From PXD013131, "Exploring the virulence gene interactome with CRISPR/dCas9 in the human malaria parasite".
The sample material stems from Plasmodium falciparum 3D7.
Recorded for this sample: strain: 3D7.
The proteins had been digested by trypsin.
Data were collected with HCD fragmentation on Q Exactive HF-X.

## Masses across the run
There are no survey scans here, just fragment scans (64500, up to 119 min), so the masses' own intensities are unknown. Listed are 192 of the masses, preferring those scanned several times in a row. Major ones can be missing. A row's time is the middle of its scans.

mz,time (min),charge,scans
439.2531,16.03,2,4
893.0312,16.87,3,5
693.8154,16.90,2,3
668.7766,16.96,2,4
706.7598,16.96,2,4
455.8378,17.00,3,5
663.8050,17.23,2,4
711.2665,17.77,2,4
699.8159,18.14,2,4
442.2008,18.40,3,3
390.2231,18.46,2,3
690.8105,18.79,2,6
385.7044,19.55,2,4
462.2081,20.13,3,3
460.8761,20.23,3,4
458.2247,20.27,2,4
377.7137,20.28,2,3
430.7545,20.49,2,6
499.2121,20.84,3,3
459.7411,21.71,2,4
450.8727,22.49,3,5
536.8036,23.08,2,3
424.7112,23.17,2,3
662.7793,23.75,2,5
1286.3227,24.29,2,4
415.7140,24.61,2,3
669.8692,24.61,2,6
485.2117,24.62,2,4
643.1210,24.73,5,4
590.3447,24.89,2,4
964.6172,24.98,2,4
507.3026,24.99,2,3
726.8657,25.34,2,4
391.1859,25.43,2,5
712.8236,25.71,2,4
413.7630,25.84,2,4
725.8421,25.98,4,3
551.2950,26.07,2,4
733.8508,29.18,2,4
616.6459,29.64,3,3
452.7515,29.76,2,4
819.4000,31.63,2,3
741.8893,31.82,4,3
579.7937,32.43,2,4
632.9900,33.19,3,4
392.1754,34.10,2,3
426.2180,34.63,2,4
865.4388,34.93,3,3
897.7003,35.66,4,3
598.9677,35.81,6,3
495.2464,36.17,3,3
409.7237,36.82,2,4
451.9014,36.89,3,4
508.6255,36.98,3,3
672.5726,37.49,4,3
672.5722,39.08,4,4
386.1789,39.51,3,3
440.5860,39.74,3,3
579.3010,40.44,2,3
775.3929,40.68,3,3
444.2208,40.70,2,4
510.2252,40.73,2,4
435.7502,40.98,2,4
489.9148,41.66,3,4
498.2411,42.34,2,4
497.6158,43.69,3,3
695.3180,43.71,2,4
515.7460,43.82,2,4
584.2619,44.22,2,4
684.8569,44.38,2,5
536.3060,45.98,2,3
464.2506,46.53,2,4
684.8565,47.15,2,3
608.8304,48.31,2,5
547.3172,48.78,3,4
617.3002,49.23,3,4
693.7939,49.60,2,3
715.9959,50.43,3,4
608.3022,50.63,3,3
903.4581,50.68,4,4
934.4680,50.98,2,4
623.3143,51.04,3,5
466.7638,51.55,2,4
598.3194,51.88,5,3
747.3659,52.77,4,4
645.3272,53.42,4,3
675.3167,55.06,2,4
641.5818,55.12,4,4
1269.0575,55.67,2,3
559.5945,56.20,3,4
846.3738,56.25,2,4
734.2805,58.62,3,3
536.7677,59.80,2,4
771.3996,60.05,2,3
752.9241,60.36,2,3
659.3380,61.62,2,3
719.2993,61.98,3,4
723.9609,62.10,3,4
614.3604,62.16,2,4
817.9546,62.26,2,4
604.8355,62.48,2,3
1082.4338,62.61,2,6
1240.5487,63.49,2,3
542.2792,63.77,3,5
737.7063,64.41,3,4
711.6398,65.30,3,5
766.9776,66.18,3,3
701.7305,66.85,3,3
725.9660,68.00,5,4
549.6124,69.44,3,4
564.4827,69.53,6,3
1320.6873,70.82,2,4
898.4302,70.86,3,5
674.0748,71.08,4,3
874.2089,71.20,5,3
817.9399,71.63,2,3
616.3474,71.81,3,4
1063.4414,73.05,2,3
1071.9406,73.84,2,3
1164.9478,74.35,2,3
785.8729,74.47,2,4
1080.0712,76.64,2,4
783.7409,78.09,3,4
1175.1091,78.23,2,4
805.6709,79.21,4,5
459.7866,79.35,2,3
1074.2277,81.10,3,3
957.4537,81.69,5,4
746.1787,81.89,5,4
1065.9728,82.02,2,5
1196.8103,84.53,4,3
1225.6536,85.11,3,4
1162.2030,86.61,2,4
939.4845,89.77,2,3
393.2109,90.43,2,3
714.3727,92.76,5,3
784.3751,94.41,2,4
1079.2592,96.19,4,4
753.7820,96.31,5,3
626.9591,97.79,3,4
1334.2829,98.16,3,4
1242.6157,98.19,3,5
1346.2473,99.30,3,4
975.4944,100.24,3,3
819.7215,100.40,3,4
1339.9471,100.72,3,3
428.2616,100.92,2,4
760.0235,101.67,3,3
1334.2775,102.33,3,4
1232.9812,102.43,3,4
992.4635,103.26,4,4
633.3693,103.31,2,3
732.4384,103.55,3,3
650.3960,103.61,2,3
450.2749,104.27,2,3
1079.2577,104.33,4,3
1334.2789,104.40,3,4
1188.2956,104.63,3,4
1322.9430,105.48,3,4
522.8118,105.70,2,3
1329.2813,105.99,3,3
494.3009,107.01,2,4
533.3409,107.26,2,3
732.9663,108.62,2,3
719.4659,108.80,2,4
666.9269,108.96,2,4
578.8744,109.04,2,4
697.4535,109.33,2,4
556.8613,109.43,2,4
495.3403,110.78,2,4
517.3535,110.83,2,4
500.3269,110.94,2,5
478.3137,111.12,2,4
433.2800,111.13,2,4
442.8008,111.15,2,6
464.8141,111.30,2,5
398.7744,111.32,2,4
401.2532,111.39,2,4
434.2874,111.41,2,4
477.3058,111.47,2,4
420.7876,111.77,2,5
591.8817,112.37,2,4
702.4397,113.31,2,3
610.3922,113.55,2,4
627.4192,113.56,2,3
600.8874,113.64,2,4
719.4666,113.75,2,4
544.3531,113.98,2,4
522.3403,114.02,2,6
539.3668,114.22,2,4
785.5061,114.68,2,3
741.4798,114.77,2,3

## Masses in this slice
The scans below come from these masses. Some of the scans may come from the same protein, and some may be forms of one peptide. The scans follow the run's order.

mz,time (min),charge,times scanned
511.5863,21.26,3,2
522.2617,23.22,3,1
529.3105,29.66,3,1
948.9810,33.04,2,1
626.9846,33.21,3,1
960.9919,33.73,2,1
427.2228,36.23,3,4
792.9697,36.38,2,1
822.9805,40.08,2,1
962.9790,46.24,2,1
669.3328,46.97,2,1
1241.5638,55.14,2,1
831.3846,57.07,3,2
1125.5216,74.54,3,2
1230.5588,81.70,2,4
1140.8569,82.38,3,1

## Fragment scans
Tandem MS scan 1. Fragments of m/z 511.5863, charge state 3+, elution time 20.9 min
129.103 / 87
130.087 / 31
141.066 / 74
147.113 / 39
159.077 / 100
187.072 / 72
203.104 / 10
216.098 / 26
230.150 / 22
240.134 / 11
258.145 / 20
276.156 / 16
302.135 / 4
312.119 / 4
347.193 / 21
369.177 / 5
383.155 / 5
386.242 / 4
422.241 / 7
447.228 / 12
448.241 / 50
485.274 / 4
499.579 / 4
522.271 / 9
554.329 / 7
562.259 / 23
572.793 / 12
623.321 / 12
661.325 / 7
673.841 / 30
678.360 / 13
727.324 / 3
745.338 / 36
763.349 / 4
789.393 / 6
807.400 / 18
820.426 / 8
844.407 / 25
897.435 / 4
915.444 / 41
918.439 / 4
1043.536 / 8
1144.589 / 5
Peptide: GETTTKAVD[Dehydrated]AETAEK - 55%; else GETTTKAVDAE[Dehydrated]TAEK - 30%
The doubt is over which residue is modified.
Source protein: Immunoglobulin G-binding protein G (spg, P06654, Streptococcus sp.), a common contaminant
Explained peaks (best match):
159.077: a2
129.103: y1-18
187.072: b2
448.241: y4
915.444: y9
147.113: y1
745.338: y7
130.087: y1-17
673.841: y13^2+
844.407: y8
230.150: int. TK
347.193: y3
258.145: y2-18
276.156: y2
572.793: y11^2+
623.321: y12^2+
203.104: int. TT
522.271: y10^2+
1043.536: y10
1144.589: y11
302.135: int. AET
897.435: y9-18
727.324: y7-18

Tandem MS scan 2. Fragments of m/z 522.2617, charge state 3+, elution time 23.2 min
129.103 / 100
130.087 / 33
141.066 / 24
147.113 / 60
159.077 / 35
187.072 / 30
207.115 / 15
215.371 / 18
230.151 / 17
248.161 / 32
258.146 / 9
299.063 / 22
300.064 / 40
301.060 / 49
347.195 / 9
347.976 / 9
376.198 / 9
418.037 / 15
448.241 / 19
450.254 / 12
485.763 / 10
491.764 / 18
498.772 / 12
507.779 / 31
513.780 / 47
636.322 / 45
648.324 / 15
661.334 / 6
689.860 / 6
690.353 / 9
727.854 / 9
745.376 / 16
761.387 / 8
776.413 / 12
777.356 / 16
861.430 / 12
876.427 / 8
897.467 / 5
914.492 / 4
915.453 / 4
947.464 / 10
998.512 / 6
Peptide: unassigned

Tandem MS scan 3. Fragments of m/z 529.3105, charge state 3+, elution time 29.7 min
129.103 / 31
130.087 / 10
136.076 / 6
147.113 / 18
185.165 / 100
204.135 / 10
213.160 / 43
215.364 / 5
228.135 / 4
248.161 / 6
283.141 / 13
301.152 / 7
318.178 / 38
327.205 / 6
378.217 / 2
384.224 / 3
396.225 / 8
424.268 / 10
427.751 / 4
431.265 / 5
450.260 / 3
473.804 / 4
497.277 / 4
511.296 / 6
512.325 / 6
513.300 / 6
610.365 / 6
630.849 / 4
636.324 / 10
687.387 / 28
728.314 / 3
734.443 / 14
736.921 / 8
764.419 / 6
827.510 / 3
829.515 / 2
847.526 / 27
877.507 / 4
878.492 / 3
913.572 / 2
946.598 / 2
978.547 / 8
Peptide: LVIN[Ammonia-loss]GKTLKGETTTK - 70%
Source protein: Immunoglobulin G-binding protein G (spg, P06654, Streptococcus sp.), a common contaminant, if the peptide is right
Explained peaks:
185.165: a2
213.160: b2
129.103: y1-18
687.387: y13^2+
147.113: y1
283.141: int. N[Ammonia-loss]GK
636.324: y6
130.087: y1-17
978.547: y9
736.921: y14^2+
396.225: int. IN[Ammonia-loss]GK
764.419: y7
248.161: y2
610.365: b12-18^2+
630.849: y12^2+
877.507: y8
450.260: y4

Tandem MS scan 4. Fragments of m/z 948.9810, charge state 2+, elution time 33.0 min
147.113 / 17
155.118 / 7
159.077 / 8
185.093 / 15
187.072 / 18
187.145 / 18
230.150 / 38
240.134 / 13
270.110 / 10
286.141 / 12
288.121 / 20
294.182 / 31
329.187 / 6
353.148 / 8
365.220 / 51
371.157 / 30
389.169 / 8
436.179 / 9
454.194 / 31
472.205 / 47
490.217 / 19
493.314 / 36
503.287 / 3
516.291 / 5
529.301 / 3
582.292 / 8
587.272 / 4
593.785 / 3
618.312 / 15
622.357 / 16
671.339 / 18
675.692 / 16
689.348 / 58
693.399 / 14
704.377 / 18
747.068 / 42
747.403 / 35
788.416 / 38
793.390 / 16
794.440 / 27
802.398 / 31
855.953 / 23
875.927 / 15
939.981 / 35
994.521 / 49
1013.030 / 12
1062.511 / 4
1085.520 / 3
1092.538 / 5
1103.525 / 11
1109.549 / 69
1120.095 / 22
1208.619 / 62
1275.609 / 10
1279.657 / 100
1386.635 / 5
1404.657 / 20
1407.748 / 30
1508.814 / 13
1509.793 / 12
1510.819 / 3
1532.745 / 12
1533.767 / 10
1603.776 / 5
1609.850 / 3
Peptide: GETTTKAVDAETAEKAFK - 99%
Source protein: Immunoglobulin G-binding protein G (spg, P06654, Streptococcus sp.), a common contaminant
Explained peaks:
1279.657: y12
1109.549: y10
1208.619: y11
689.348: b7
365.220: y3
994.521: y9
472.205: b5-18
230.150: int. TK
788.416: b8
493.314: y4
939.981: prec-18^2+
802.398: b16^2+
294.182: y2
1407.748: y13
371.157: b4-18
794.440: y7
855.953: y16^2+
288.121: b3
1404.657: b14
490.217: b5
671.339: b7-18
187.072: b2
704.377: y13^2+
147.113: y1
793.390: b16-18^2+
622.357: y5
618.312: b6
875.927: b17^2+
693.399: y6
1508.814: y14
1532.745: b15
286.141: int. AVD
1103.525: b11
1275.609: b13
270.110: b3-18
159.077: a2
389.169: b4
1386.635: b14-18
1603.776: b16
1085.520: b11-18
1609.850: y15
593.785: b12-18^2+

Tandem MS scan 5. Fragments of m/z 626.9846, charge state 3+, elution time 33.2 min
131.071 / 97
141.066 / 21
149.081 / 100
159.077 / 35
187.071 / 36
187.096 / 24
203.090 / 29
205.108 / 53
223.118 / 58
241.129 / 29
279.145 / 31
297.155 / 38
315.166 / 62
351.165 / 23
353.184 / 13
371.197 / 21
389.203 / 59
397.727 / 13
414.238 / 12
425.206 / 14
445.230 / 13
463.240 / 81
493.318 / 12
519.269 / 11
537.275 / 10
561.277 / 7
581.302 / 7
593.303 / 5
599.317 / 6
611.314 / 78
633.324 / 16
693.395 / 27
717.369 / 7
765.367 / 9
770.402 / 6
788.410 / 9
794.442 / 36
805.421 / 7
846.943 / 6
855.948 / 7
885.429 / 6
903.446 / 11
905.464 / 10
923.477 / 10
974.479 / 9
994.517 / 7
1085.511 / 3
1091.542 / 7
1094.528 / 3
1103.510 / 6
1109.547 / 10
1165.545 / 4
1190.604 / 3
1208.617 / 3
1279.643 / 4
Relative to scan 4, this peptide measures about 18.02 Da lighter. Shared peaks include that scan's b2, y4, y6, y7, y9, y10, y11 and y12. Shifted by that mass, divided by the ion's charge: that scan's b8 to 770.402, b11 to 1085.511, y16^2+ to 846.943.
Peptide: GET[Dehydrated]TTKAVDAETAEKAFK - 60%; else GETTT[Dehydrated]KAVDAETAEKAFK - 10%; else GETT[Dehydrated]TKAVDAETAEKAFK - 10%
The doubt is over which residue is modified.
Source protein: Immunoglobulin G-binding protein G (spg, P06654, Streptococcus sp.), a common contaminant
Explained peaks (best match):
794.442: y7
187.071: b2
159.077: a2
693.395: y6
397.727: y7^2+
493.318: y4
1109.547: y10
923.477: y8
905.464: y8-18
805.421: y15^2+
994.517: y9
1091.542: y10-18
770.402: b8
885.429: b9
846.943: y16^2+
1279.643: y12
1085.511: b11
1190.604: y11-18
1208.617: y11

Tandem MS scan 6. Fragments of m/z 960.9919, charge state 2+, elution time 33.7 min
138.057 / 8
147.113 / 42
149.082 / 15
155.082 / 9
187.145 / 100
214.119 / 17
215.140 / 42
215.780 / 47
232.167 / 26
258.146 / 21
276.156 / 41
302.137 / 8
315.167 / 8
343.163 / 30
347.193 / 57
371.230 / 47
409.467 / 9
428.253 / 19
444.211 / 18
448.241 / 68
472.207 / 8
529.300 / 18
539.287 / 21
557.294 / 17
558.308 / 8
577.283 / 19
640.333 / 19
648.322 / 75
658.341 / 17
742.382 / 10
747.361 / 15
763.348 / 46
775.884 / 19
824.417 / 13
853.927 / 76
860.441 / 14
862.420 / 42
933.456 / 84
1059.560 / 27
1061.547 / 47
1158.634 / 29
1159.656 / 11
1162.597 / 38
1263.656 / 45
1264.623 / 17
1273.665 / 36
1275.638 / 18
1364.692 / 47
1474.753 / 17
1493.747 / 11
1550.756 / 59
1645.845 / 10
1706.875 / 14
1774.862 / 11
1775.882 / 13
Peptide: TLK[Formyl]GETTTKAVDAETAEK - 90%
Source protein: Immunoglobulin G-binding protein G (spg, P06654, Streptococcus sp.), a common contaminant
Explained peaks:
187.145: a2
933.456: y9
853.927: y16^2+
648.322: y6
448.241: y4
1550.756: y15
347.193: y3
371.230: b3
1061.547: y10
1364.692: y13
763.348: y7
1263.656: y12
147.113: y1
215.140: b2
862.420: y8
276.156: y2
1162.597: y11
1273.665: b12
343.163: int. K[Formyl]GE
1158.634: b11
1059.560: b10
539.287: b5-18
258.146: y2-18
775.884: y15^2+
428.253: b4
640.333: b6-18
577.283: y5
444.211: int. K[Formyl]GET
529.300: a5
557.294: b5
658.341: b6
214.119: int. K[Formyl]G
860.441: b8
1774.862: b17
1493.747: y14
1645.845: b16
302.137: int. AET

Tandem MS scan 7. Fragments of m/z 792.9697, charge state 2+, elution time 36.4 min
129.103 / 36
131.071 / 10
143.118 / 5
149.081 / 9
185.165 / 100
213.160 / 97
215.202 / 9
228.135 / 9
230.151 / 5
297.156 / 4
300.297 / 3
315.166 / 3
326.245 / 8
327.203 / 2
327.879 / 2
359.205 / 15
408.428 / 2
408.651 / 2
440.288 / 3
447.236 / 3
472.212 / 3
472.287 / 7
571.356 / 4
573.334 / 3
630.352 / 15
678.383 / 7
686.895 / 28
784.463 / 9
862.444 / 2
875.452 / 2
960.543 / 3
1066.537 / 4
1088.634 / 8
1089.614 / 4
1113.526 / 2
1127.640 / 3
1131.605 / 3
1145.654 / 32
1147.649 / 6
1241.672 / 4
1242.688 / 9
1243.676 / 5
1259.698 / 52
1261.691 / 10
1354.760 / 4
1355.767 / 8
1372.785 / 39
Peptide: LVINGKTLKGETTT[Dehydrated]K - 15%; else LVINGKTLKGET[Dehydrated]TTK - 5%; else LVINGKTLKGETT[Dehydrated]TK - 5%; else LVINGKT[Dehydrated]LKGETTTK - 5%
The doubt is over which residue is modified.
Source protein: Immunoglobulin G-binding protein G (spg, P06654, Streptococcus sp.), a common contaminant, if the peptide is right
Explained peaks (best match):
185.165: a2
213.160: b2
1259.698: y12
1372.785: y13
129.103: y1-18
1145.654: y11
686.895: y13^2+
630.352: y12^2+
784.463: prec-17^2+
228.135: int. IN
1088.634: y10
326.245: b3
678.383: y13-17^2+
230.151: y2
297.156: int. KGE-18
1354.760: y13-18
440.288: b4
315.166: int. KGE
1127.640: y11-18
960.543: y9
573.334: y11^2+
327.203: int. VIN

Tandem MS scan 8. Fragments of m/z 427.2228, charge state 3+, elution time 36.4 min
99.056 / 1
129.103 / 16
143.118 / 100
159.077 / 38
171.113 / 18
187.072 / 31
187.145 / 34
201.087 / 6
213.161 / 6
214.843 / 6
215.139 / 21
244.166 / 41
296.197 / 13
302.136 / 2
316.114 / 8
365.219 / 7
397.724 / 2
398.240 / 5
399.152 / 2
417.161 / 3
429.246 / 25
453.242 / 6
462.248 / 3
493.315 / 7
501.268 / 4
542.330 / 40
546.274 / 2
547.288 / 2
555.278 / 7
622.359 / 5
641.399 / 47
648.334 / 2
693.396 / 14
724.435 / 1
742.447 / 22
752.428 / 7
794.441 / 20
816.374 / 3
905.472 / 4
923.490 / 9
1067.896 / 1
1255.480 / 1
Compared with scan 4, this peptide measures about 617.30 Da lighter. The peaks in common include that scan's y3, y4, y5, y6 and y7. Moved by the same mass: scan 4's b8 to 171.113 (b2 here).
Peptide: AVDAETAEKAFK - 99%
Source protein: Immunoglobulin G-binding protein G (spg, P06654, Streptococcus sp.), a common contaminant
Explained peaks:
143.118: a2
794.441: y7
171.113: b2
129.103: y1-18
693.396: y6
923.490: y8
316.114: int. DAE
555.278: y10^2+
365.219: y3
493.315: y4
453.242: y8-18^2+
622.359: y5
905.472: y8-18
462.248: y8^2+
417.161: int. DAET
397.724: y7^2+
302.136: int. AET
546.274: y10-18^2+

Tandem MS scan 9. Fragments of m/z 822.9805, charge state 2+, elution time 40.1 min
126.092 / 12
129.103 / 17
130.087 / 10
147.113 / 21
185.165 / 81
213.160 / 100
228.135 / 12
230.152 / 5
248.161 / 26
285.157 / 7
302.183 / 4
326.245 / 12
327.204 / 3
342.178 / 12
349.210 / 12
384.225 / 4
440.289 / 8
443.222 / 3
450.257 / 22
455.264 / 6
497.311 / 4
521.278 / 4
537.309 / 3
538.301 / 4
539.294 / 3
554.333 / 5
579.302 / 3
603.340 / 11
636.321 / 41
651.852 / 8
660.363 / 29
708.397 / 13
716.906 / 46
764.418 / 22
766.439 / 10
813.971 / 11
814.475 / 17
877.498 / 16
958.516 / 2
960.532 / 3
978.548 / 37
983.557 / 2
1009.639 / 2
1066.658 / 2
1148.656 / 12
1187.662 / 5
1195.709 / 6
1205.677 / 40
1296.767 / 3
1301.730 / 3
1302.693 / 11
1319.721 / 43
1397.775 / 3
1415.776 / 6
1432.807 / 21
Peptide: LVINGK[Acetyl]TLKGETTTK - 90%
Source protein: Immunoglobulin G-binding protein G (spg, P06654, Streptococcus sp.), a common contaminant
Explained peaks:
213.160: b2
185.165: a2
716.906: y13^2+
1319.721: y12
636.321: y6
1205.677: y11
978.548: y9
660.363: y12^2+
248.161: y2
764.418: y7
450.257: y4
1432.807: y13
147.113: y1
129.103: y1-18
814.475: prec-17^2+
877.498: y8
708.397: y13-17^2+
349.210: y3
326.245: b3
228.135: int. IN
342.178: int. NGK[Acetyl]
126.092: Imm-K(ac)-17
1148.656: y10
1302.693: y12-17
603.340: y11^2+
813.971: prec-18^2+
766.439: y14^2+
130.087: y1-17
651.852: y12-17^2+
440.289: b4
285.157: int. ING
455.264: int. INGK[Acetyl]
1415.776: y13-17
1195.709: b11
230.152: y2-18
1187.662: y11-18
384.225: int. VING
497.311: b5
579.302: y5
960.532: y9-18
327.204: int. VIN
1296.767: b12
1009.639: b9
1066.658: b10

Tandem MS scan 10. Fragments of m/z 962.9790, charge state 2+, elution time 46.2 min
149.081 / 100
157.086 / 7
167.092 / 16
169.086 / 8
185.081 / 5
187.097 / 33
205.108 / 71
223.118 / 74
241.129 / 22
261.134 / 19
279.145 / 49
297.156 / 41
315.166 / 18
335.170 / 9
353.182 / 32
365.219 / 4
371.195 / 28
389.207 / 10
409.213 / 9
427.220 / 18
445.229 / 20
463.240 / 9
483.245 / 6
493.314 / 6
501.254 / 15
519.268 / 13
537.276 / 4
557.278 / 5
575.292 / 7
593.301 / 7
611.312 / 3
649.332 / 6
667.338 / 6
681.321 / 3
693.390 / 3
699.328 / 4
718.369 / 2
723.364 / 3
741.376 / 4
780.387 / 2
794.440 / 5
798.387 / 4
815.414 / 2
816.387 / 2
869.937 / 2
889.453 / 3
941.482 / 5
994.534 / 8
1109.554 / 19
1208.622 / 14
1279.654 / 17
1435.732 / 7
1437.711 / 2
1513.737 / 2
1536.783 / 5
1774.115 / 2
Peptide: GETTTK[Formyl]AVDAETAEKAFK - 40%
Source protein: Immunoglobulin G-binding protein G (spg, P06654, Streptococcus sp.), a common contaminant, if the peptide is right
Explained peaks:
1109.554: y10
1279.654: y12
1208.622: y11
994.534: y9
1435.732: y13
493.314: y4
1536.783: y14
794.440: y7
365.219: y3
699.328: b7-18
798.387: b8-18
693.390: y6
869.937: y16^2+
718.369: y13^2+
816.387: b16^2+

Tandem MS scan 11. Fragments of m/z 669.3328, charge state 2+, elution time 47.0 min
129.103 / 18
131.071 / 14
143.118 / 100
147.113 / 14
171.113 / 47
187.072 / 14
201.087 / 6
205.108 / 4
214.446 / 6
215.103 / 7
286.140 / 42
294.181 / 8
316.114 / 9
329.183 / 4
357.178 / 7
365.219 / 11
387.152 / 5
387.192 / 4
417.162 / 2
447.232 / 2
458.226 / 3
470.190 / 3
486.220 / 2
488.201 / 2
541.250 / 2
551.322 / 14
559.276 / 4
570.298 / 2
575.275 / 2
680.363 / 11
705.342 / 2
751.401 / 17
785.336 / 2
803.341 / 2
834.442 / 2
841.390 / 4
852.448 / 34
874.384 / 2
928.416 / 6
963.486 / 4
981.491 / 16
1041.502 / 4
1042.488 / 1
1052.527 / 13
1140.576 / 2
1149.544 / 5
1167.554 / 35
Against scan 8, this peptide measures about 58.00 Da heavier. The peaks in common include that scan's b2 and y3. Moved by the same mass: that scan's y4 to 551.322, y5 to 680.363, y6 to 751.401, y7 to 852.448, y8 to 981.491.
Peptide: AVDAETAEK[Carboxymethyl]AFK - 75%
Source protein: Immunoglobulin G-binding protein G (spg, P06654, Streptococcus sp.), a common contaminant, if the peptide is right
Explained peaks:
143.118: a2
171.113: b2
286.140: b3
1167.554: y10
852.448: y7
129.103: y1-18
751.401: y6
981.491: y8
187.072: int. DA
551.322: y4
147.113: y1
1052.527: y9
680.363: y5
365.219: y3
316.114: int. DAE
294.181: y2
357.178: b4
215.103: int. VD
201.087: int. AE
1149.544: y10-18
329.183: a4
963.486: y8-18
458.226: a5
486.220: b5
417.162: int. DAET
575.275: y10-18^2+
834.442: y7-18

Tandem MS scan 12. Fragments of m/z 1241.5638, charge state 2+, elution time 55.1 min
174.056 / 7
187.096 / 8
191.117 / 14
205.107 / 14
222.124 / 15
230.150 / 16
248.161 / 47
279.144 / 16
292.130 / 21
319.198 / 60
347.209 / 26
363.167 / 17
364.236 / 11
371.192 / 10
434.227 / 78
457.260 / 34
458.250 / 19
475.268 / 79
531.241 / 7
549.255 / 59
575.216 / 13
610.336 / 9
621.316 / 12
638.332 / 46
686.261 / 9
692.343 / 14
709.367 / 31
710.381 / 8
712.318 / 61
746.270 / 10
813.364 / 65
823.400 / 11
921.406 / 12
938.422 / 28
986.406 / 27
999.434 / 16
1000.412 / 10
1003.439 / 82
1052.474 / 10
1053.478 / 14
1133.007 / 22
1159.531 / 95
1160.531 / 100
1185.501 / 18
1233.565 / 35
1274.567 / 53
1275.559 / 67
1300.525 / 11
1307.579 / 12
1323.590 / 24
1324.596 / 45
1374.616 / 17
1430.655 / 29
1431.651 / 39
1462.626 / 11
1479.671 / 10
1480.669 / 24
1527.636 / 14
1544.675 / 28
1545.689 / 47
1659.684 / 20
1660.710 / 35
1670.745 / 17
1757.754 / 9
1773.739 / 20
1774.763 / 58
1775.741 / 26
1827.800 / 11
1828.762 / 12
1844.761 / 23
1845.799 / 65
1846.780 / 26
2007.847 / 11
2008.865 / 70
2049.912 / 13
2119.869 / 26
Peptide: AFKQYANDNGVDGVW[Trp->Kynurenin]TYDDATK - 90%
Source protein: Immunoglobulin G-binding protein G (spg, P06654, Streptococcus sp.), a common contaminant
Explained peaks:
1160.531: y10 iso1
1159.531: y10
1003.439: y8
475.268: b4
434.227: y4
813.364: y7
712.318: y6
319.198: y3
549.255: y5
1274.567: y11
248.161: y2
1545.689: y14 iso1
638.332: b5
1431.651: y13 iso1
457.260: b4-18
709.367: b6
1430.655: y13
1544.675: y14
938.422: b8
986.406: y8-17
347.209: b3
1323.590: b12
1844.761: y17
292.130: int. QY
1773.739: y16
1659.684: y15
363.167: int. QYA
230.150: y2-18
692.343: b6-17
1527.636: y14-17
191.117: a2
921.406: b8-17
1827.800: y17-17
823.400: b7
2007.847: y18
371.192: int. VDGV
1479.671: b14
1052.474: b9
610.336: a5
531.241: y5-18

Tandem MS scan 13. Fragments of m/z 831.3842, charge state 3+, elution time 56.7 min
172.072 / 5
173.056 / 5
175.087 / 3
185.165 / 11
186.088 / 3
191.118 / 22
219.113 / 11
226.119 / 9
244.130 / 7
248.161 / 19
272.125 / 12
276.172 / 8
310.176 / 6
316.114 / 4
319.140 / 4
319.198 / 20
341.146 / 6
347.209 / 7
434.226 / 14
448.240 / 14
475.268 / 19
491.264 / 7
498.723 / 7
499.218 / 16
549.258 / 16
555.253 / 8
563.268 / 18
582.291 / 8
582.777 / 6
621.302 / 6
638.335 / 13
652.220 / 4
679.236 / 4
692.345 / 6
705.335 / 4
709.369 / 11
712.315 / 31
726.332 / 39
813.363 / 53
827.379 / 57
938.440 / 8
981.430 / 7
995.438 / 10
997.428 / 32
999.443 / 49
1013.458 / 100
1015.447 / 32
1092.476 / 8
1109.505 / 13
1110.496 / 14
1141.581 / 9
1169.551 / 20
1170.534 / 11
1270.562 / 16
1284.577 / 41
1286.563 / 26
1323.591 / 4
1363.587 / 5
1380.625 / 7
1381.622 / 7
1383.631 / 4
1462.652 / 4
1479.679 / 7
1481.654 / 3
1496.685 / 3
Peptide: unidentified

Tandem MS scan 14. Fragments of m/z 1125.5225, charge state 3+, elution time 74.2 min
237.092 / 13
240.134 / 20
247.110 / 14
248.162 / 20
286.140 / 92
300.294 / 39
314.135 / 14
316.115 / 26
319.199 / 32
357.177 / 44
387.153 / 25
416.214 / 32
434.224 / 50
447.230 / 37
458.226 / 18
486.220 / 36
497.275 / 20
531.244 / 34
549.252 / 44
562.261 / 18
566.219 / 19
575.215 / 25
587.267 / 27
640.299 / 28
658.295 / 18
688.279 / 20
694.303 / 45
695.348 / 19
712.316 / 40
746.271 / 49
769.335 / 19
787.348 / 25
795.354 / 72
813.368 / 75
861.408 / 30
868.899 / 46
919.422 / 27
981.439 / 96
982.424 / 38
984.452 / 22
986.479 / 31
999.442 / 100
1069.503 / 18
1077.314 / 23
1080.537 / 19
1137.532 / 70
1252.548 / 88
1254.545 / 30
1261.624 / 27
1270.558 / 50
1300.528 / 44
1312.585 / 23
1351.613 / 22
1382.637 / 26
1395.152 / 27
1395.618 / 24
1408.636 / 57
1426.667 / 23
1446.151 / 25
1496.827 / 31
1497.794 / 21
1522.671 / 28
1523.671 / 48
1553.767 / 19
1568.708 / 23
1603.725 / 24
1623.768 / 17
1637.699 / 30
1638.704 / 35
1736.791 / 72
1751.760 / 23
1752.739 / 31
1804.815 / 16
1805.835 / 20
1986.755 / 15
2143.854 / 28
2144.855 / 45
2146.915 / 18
Peptide: unassigned

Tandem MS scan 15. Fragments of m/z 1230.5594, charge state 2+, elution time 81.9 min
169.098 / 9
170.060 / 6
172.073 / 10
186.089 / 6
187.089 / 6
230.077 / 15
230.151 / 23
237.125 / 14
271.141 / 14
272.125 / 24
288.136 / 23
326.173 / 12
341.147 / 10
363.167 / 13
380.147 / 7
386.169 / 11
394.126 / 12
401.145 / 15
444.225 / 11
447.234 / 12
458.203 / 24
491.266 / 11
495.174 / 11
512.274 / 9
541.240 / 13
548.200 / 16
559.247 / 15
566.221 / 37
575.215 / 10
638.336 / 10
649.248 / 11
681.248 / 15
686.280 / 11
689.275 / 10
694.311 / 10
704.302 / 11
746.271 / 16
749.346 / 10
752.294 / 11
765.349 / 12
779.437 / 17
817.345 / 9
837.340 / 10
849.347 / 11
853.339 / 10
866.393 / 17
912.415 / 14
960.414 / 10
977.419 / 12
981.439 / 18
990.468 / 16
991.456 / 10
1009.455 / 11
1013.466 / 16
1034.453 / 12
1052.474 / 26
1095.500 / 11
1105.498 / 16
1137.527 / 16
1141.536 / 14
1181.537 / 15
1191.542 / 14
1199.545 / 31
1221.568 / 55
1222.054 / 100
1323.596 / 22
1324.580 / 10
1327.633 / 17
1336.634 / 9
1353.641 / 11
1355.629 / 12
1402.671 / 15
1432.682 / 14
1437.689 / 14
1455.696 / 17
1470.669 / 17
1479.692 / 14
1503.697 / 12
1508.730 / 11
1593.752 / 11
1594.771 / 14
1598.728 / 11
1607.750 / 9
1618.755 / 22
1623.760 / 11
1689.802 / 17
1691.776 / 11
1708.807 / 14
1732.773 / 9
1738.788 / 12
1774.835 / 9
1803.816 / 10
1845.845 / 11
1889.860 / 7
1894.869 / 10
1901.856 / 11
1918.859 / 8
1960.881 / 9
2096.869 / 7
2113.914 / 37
Peptide: not identified

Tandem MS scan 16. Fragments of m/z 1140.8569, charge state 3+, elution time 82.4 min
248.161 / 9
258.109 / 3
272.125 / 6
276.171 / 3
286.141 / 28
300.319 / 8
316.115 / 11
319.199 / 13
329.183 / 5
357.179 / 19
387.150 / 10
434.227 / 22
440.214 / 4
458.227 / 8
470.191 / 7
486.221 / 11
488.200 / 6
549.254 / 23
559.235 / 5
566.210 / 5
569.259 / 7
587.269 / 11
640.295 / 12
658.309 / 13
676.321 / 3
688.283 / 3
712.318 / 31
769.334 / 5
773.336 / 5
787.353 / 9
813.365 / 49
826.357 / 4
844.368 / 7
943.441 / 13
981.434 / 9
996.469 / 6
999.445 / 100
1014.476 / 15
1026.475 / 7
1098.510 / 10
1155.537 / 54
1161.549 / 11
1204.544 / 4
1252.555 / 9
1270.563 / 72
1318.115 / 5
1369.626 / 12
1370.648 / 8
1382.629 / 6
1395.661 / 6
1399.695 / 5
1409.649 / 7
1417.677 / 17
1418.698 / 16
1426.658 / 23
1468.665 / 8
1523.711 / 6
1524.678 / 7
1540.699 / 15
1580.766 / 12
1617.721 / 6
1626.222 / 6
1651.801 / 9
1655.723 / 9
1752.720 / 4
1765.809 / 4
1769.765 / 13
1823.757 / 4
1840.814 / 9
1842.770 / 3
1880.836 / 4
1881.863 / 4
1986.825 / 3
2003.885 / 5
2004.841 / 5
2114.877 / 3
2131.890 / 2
Against scan 12, this peptide measures about 938.44 Da heavier. Shared peaks include scan 12's y2, y3, y4, y5, y6 and y7.
Peptide: AVDAETAEK[Formyl]AFKQYANDNGVDGVWTYDDATK - 90%
Source protein: Immunoglobulin G-binding protein G (spg, P06654, Streptococcus sp.), a common contaminant
Explained peaks:
999.445: y8
1270.563: y11
1155.537: y10
813.365: y7
712.318: y6
286.141: b3
1426.658: y13
549.254: y5
434.227: y4
357.179: b4
1540.699: y14
1014.476: b10
943.441: b9
1769.765: y16
319.199: y3
658.309: b7
1580.766: b14
640.295: b7-18
1369.626: y12
1161.549: b11
316.115: int. DAE
587.269: b6
486.221: b5
1098.510: y9
981.434: y8-18
1252.555: y11-18
1651.801: b15
1840.814: y17
1655.723: y15
248.161: y2
787.353: b8
458.227: a5
1026.475: b19^2+
569.259: b6-18
996.469: b10-18
272.125: int. GVD
1399.695: b13-18
329.183: a4
2003.885: y18
769.334: b8-18
276.171: int. FK
676.321: y12-18^2+

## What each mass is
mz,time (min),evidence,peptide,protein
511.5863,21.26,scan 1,GETTTKAVD[Dehydrated]AETAEK (site uncertain),"spg of Streptococcus sp., a contaminant"
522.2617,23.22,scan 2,unlabelled,-
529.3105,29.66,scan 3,LVIN[Ammonia-loss]GKTLKGETTTK (uncertain),"spg of Streptococcus sp., a contaminant, if the peptide is right"
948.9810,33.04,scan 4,GETTTKAVDAETAEKAFK,"spg of Streptococcus sp., a contaminant"
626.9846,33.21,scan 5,GET[Dehydrated]TTKAVDAETAEKAFK (site uncertain),"spg of Streptococcus sp., a contaminant"
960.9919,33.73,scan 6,TLK[Formyl]GETTTKAVDAETAEK,"spg of Streptococcus sp., a contaminant"
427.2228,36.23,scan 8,AVDAETAEKAFK,"spg of Streptococcus sp., a contaminant"
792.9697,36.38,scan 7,LVINGKTLKGETTT[Dehydrated]K (only a guess),"spg of Streptococcus sp., a contaminant, if the peptide is right"
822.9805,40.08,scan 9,LVINGK[Acetyl]TLKGETTTK,"spg of Streptococcus sp., a contaminant"
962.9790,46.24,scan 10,GETTTK[Formyl]AVDAETAEKAFK (only a guess),"spg of Streptococcus sp., a contaminant, if the peptide is right"
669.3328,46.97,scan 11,AVDAETAEK[Carboxymethyl]AFK (uncertain),"spg of Streptococcus sp., a contaminant, if the peptide is right"
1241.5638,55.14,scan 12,AFKQYANDNGVDGVW[Trp->Kynurenin]TYDDATK,"spg of Streptococcus sp., a contaminant"
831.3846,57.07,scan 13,unlabelled,-
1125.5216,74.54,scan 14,unlabelled,-
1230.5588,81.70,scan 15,unlabelled,-
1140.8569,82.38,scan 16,AVDAETAEK[Formyl]AFKQYANDNGVDGVWTYDDATK,"spg of Streptococcus sp., a contaminant"

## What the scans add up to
- Scans 1, 4, 5, 6, 8, 9, 12 and 16: 7 peptides of Immunoglobulin G-binding protein G (spg, P06654, Streptococcus sp.), a common contaminant. These scans cover residues 301-346 of its 448 residues. Scans 3, 7, 10 and 11 may belong here too.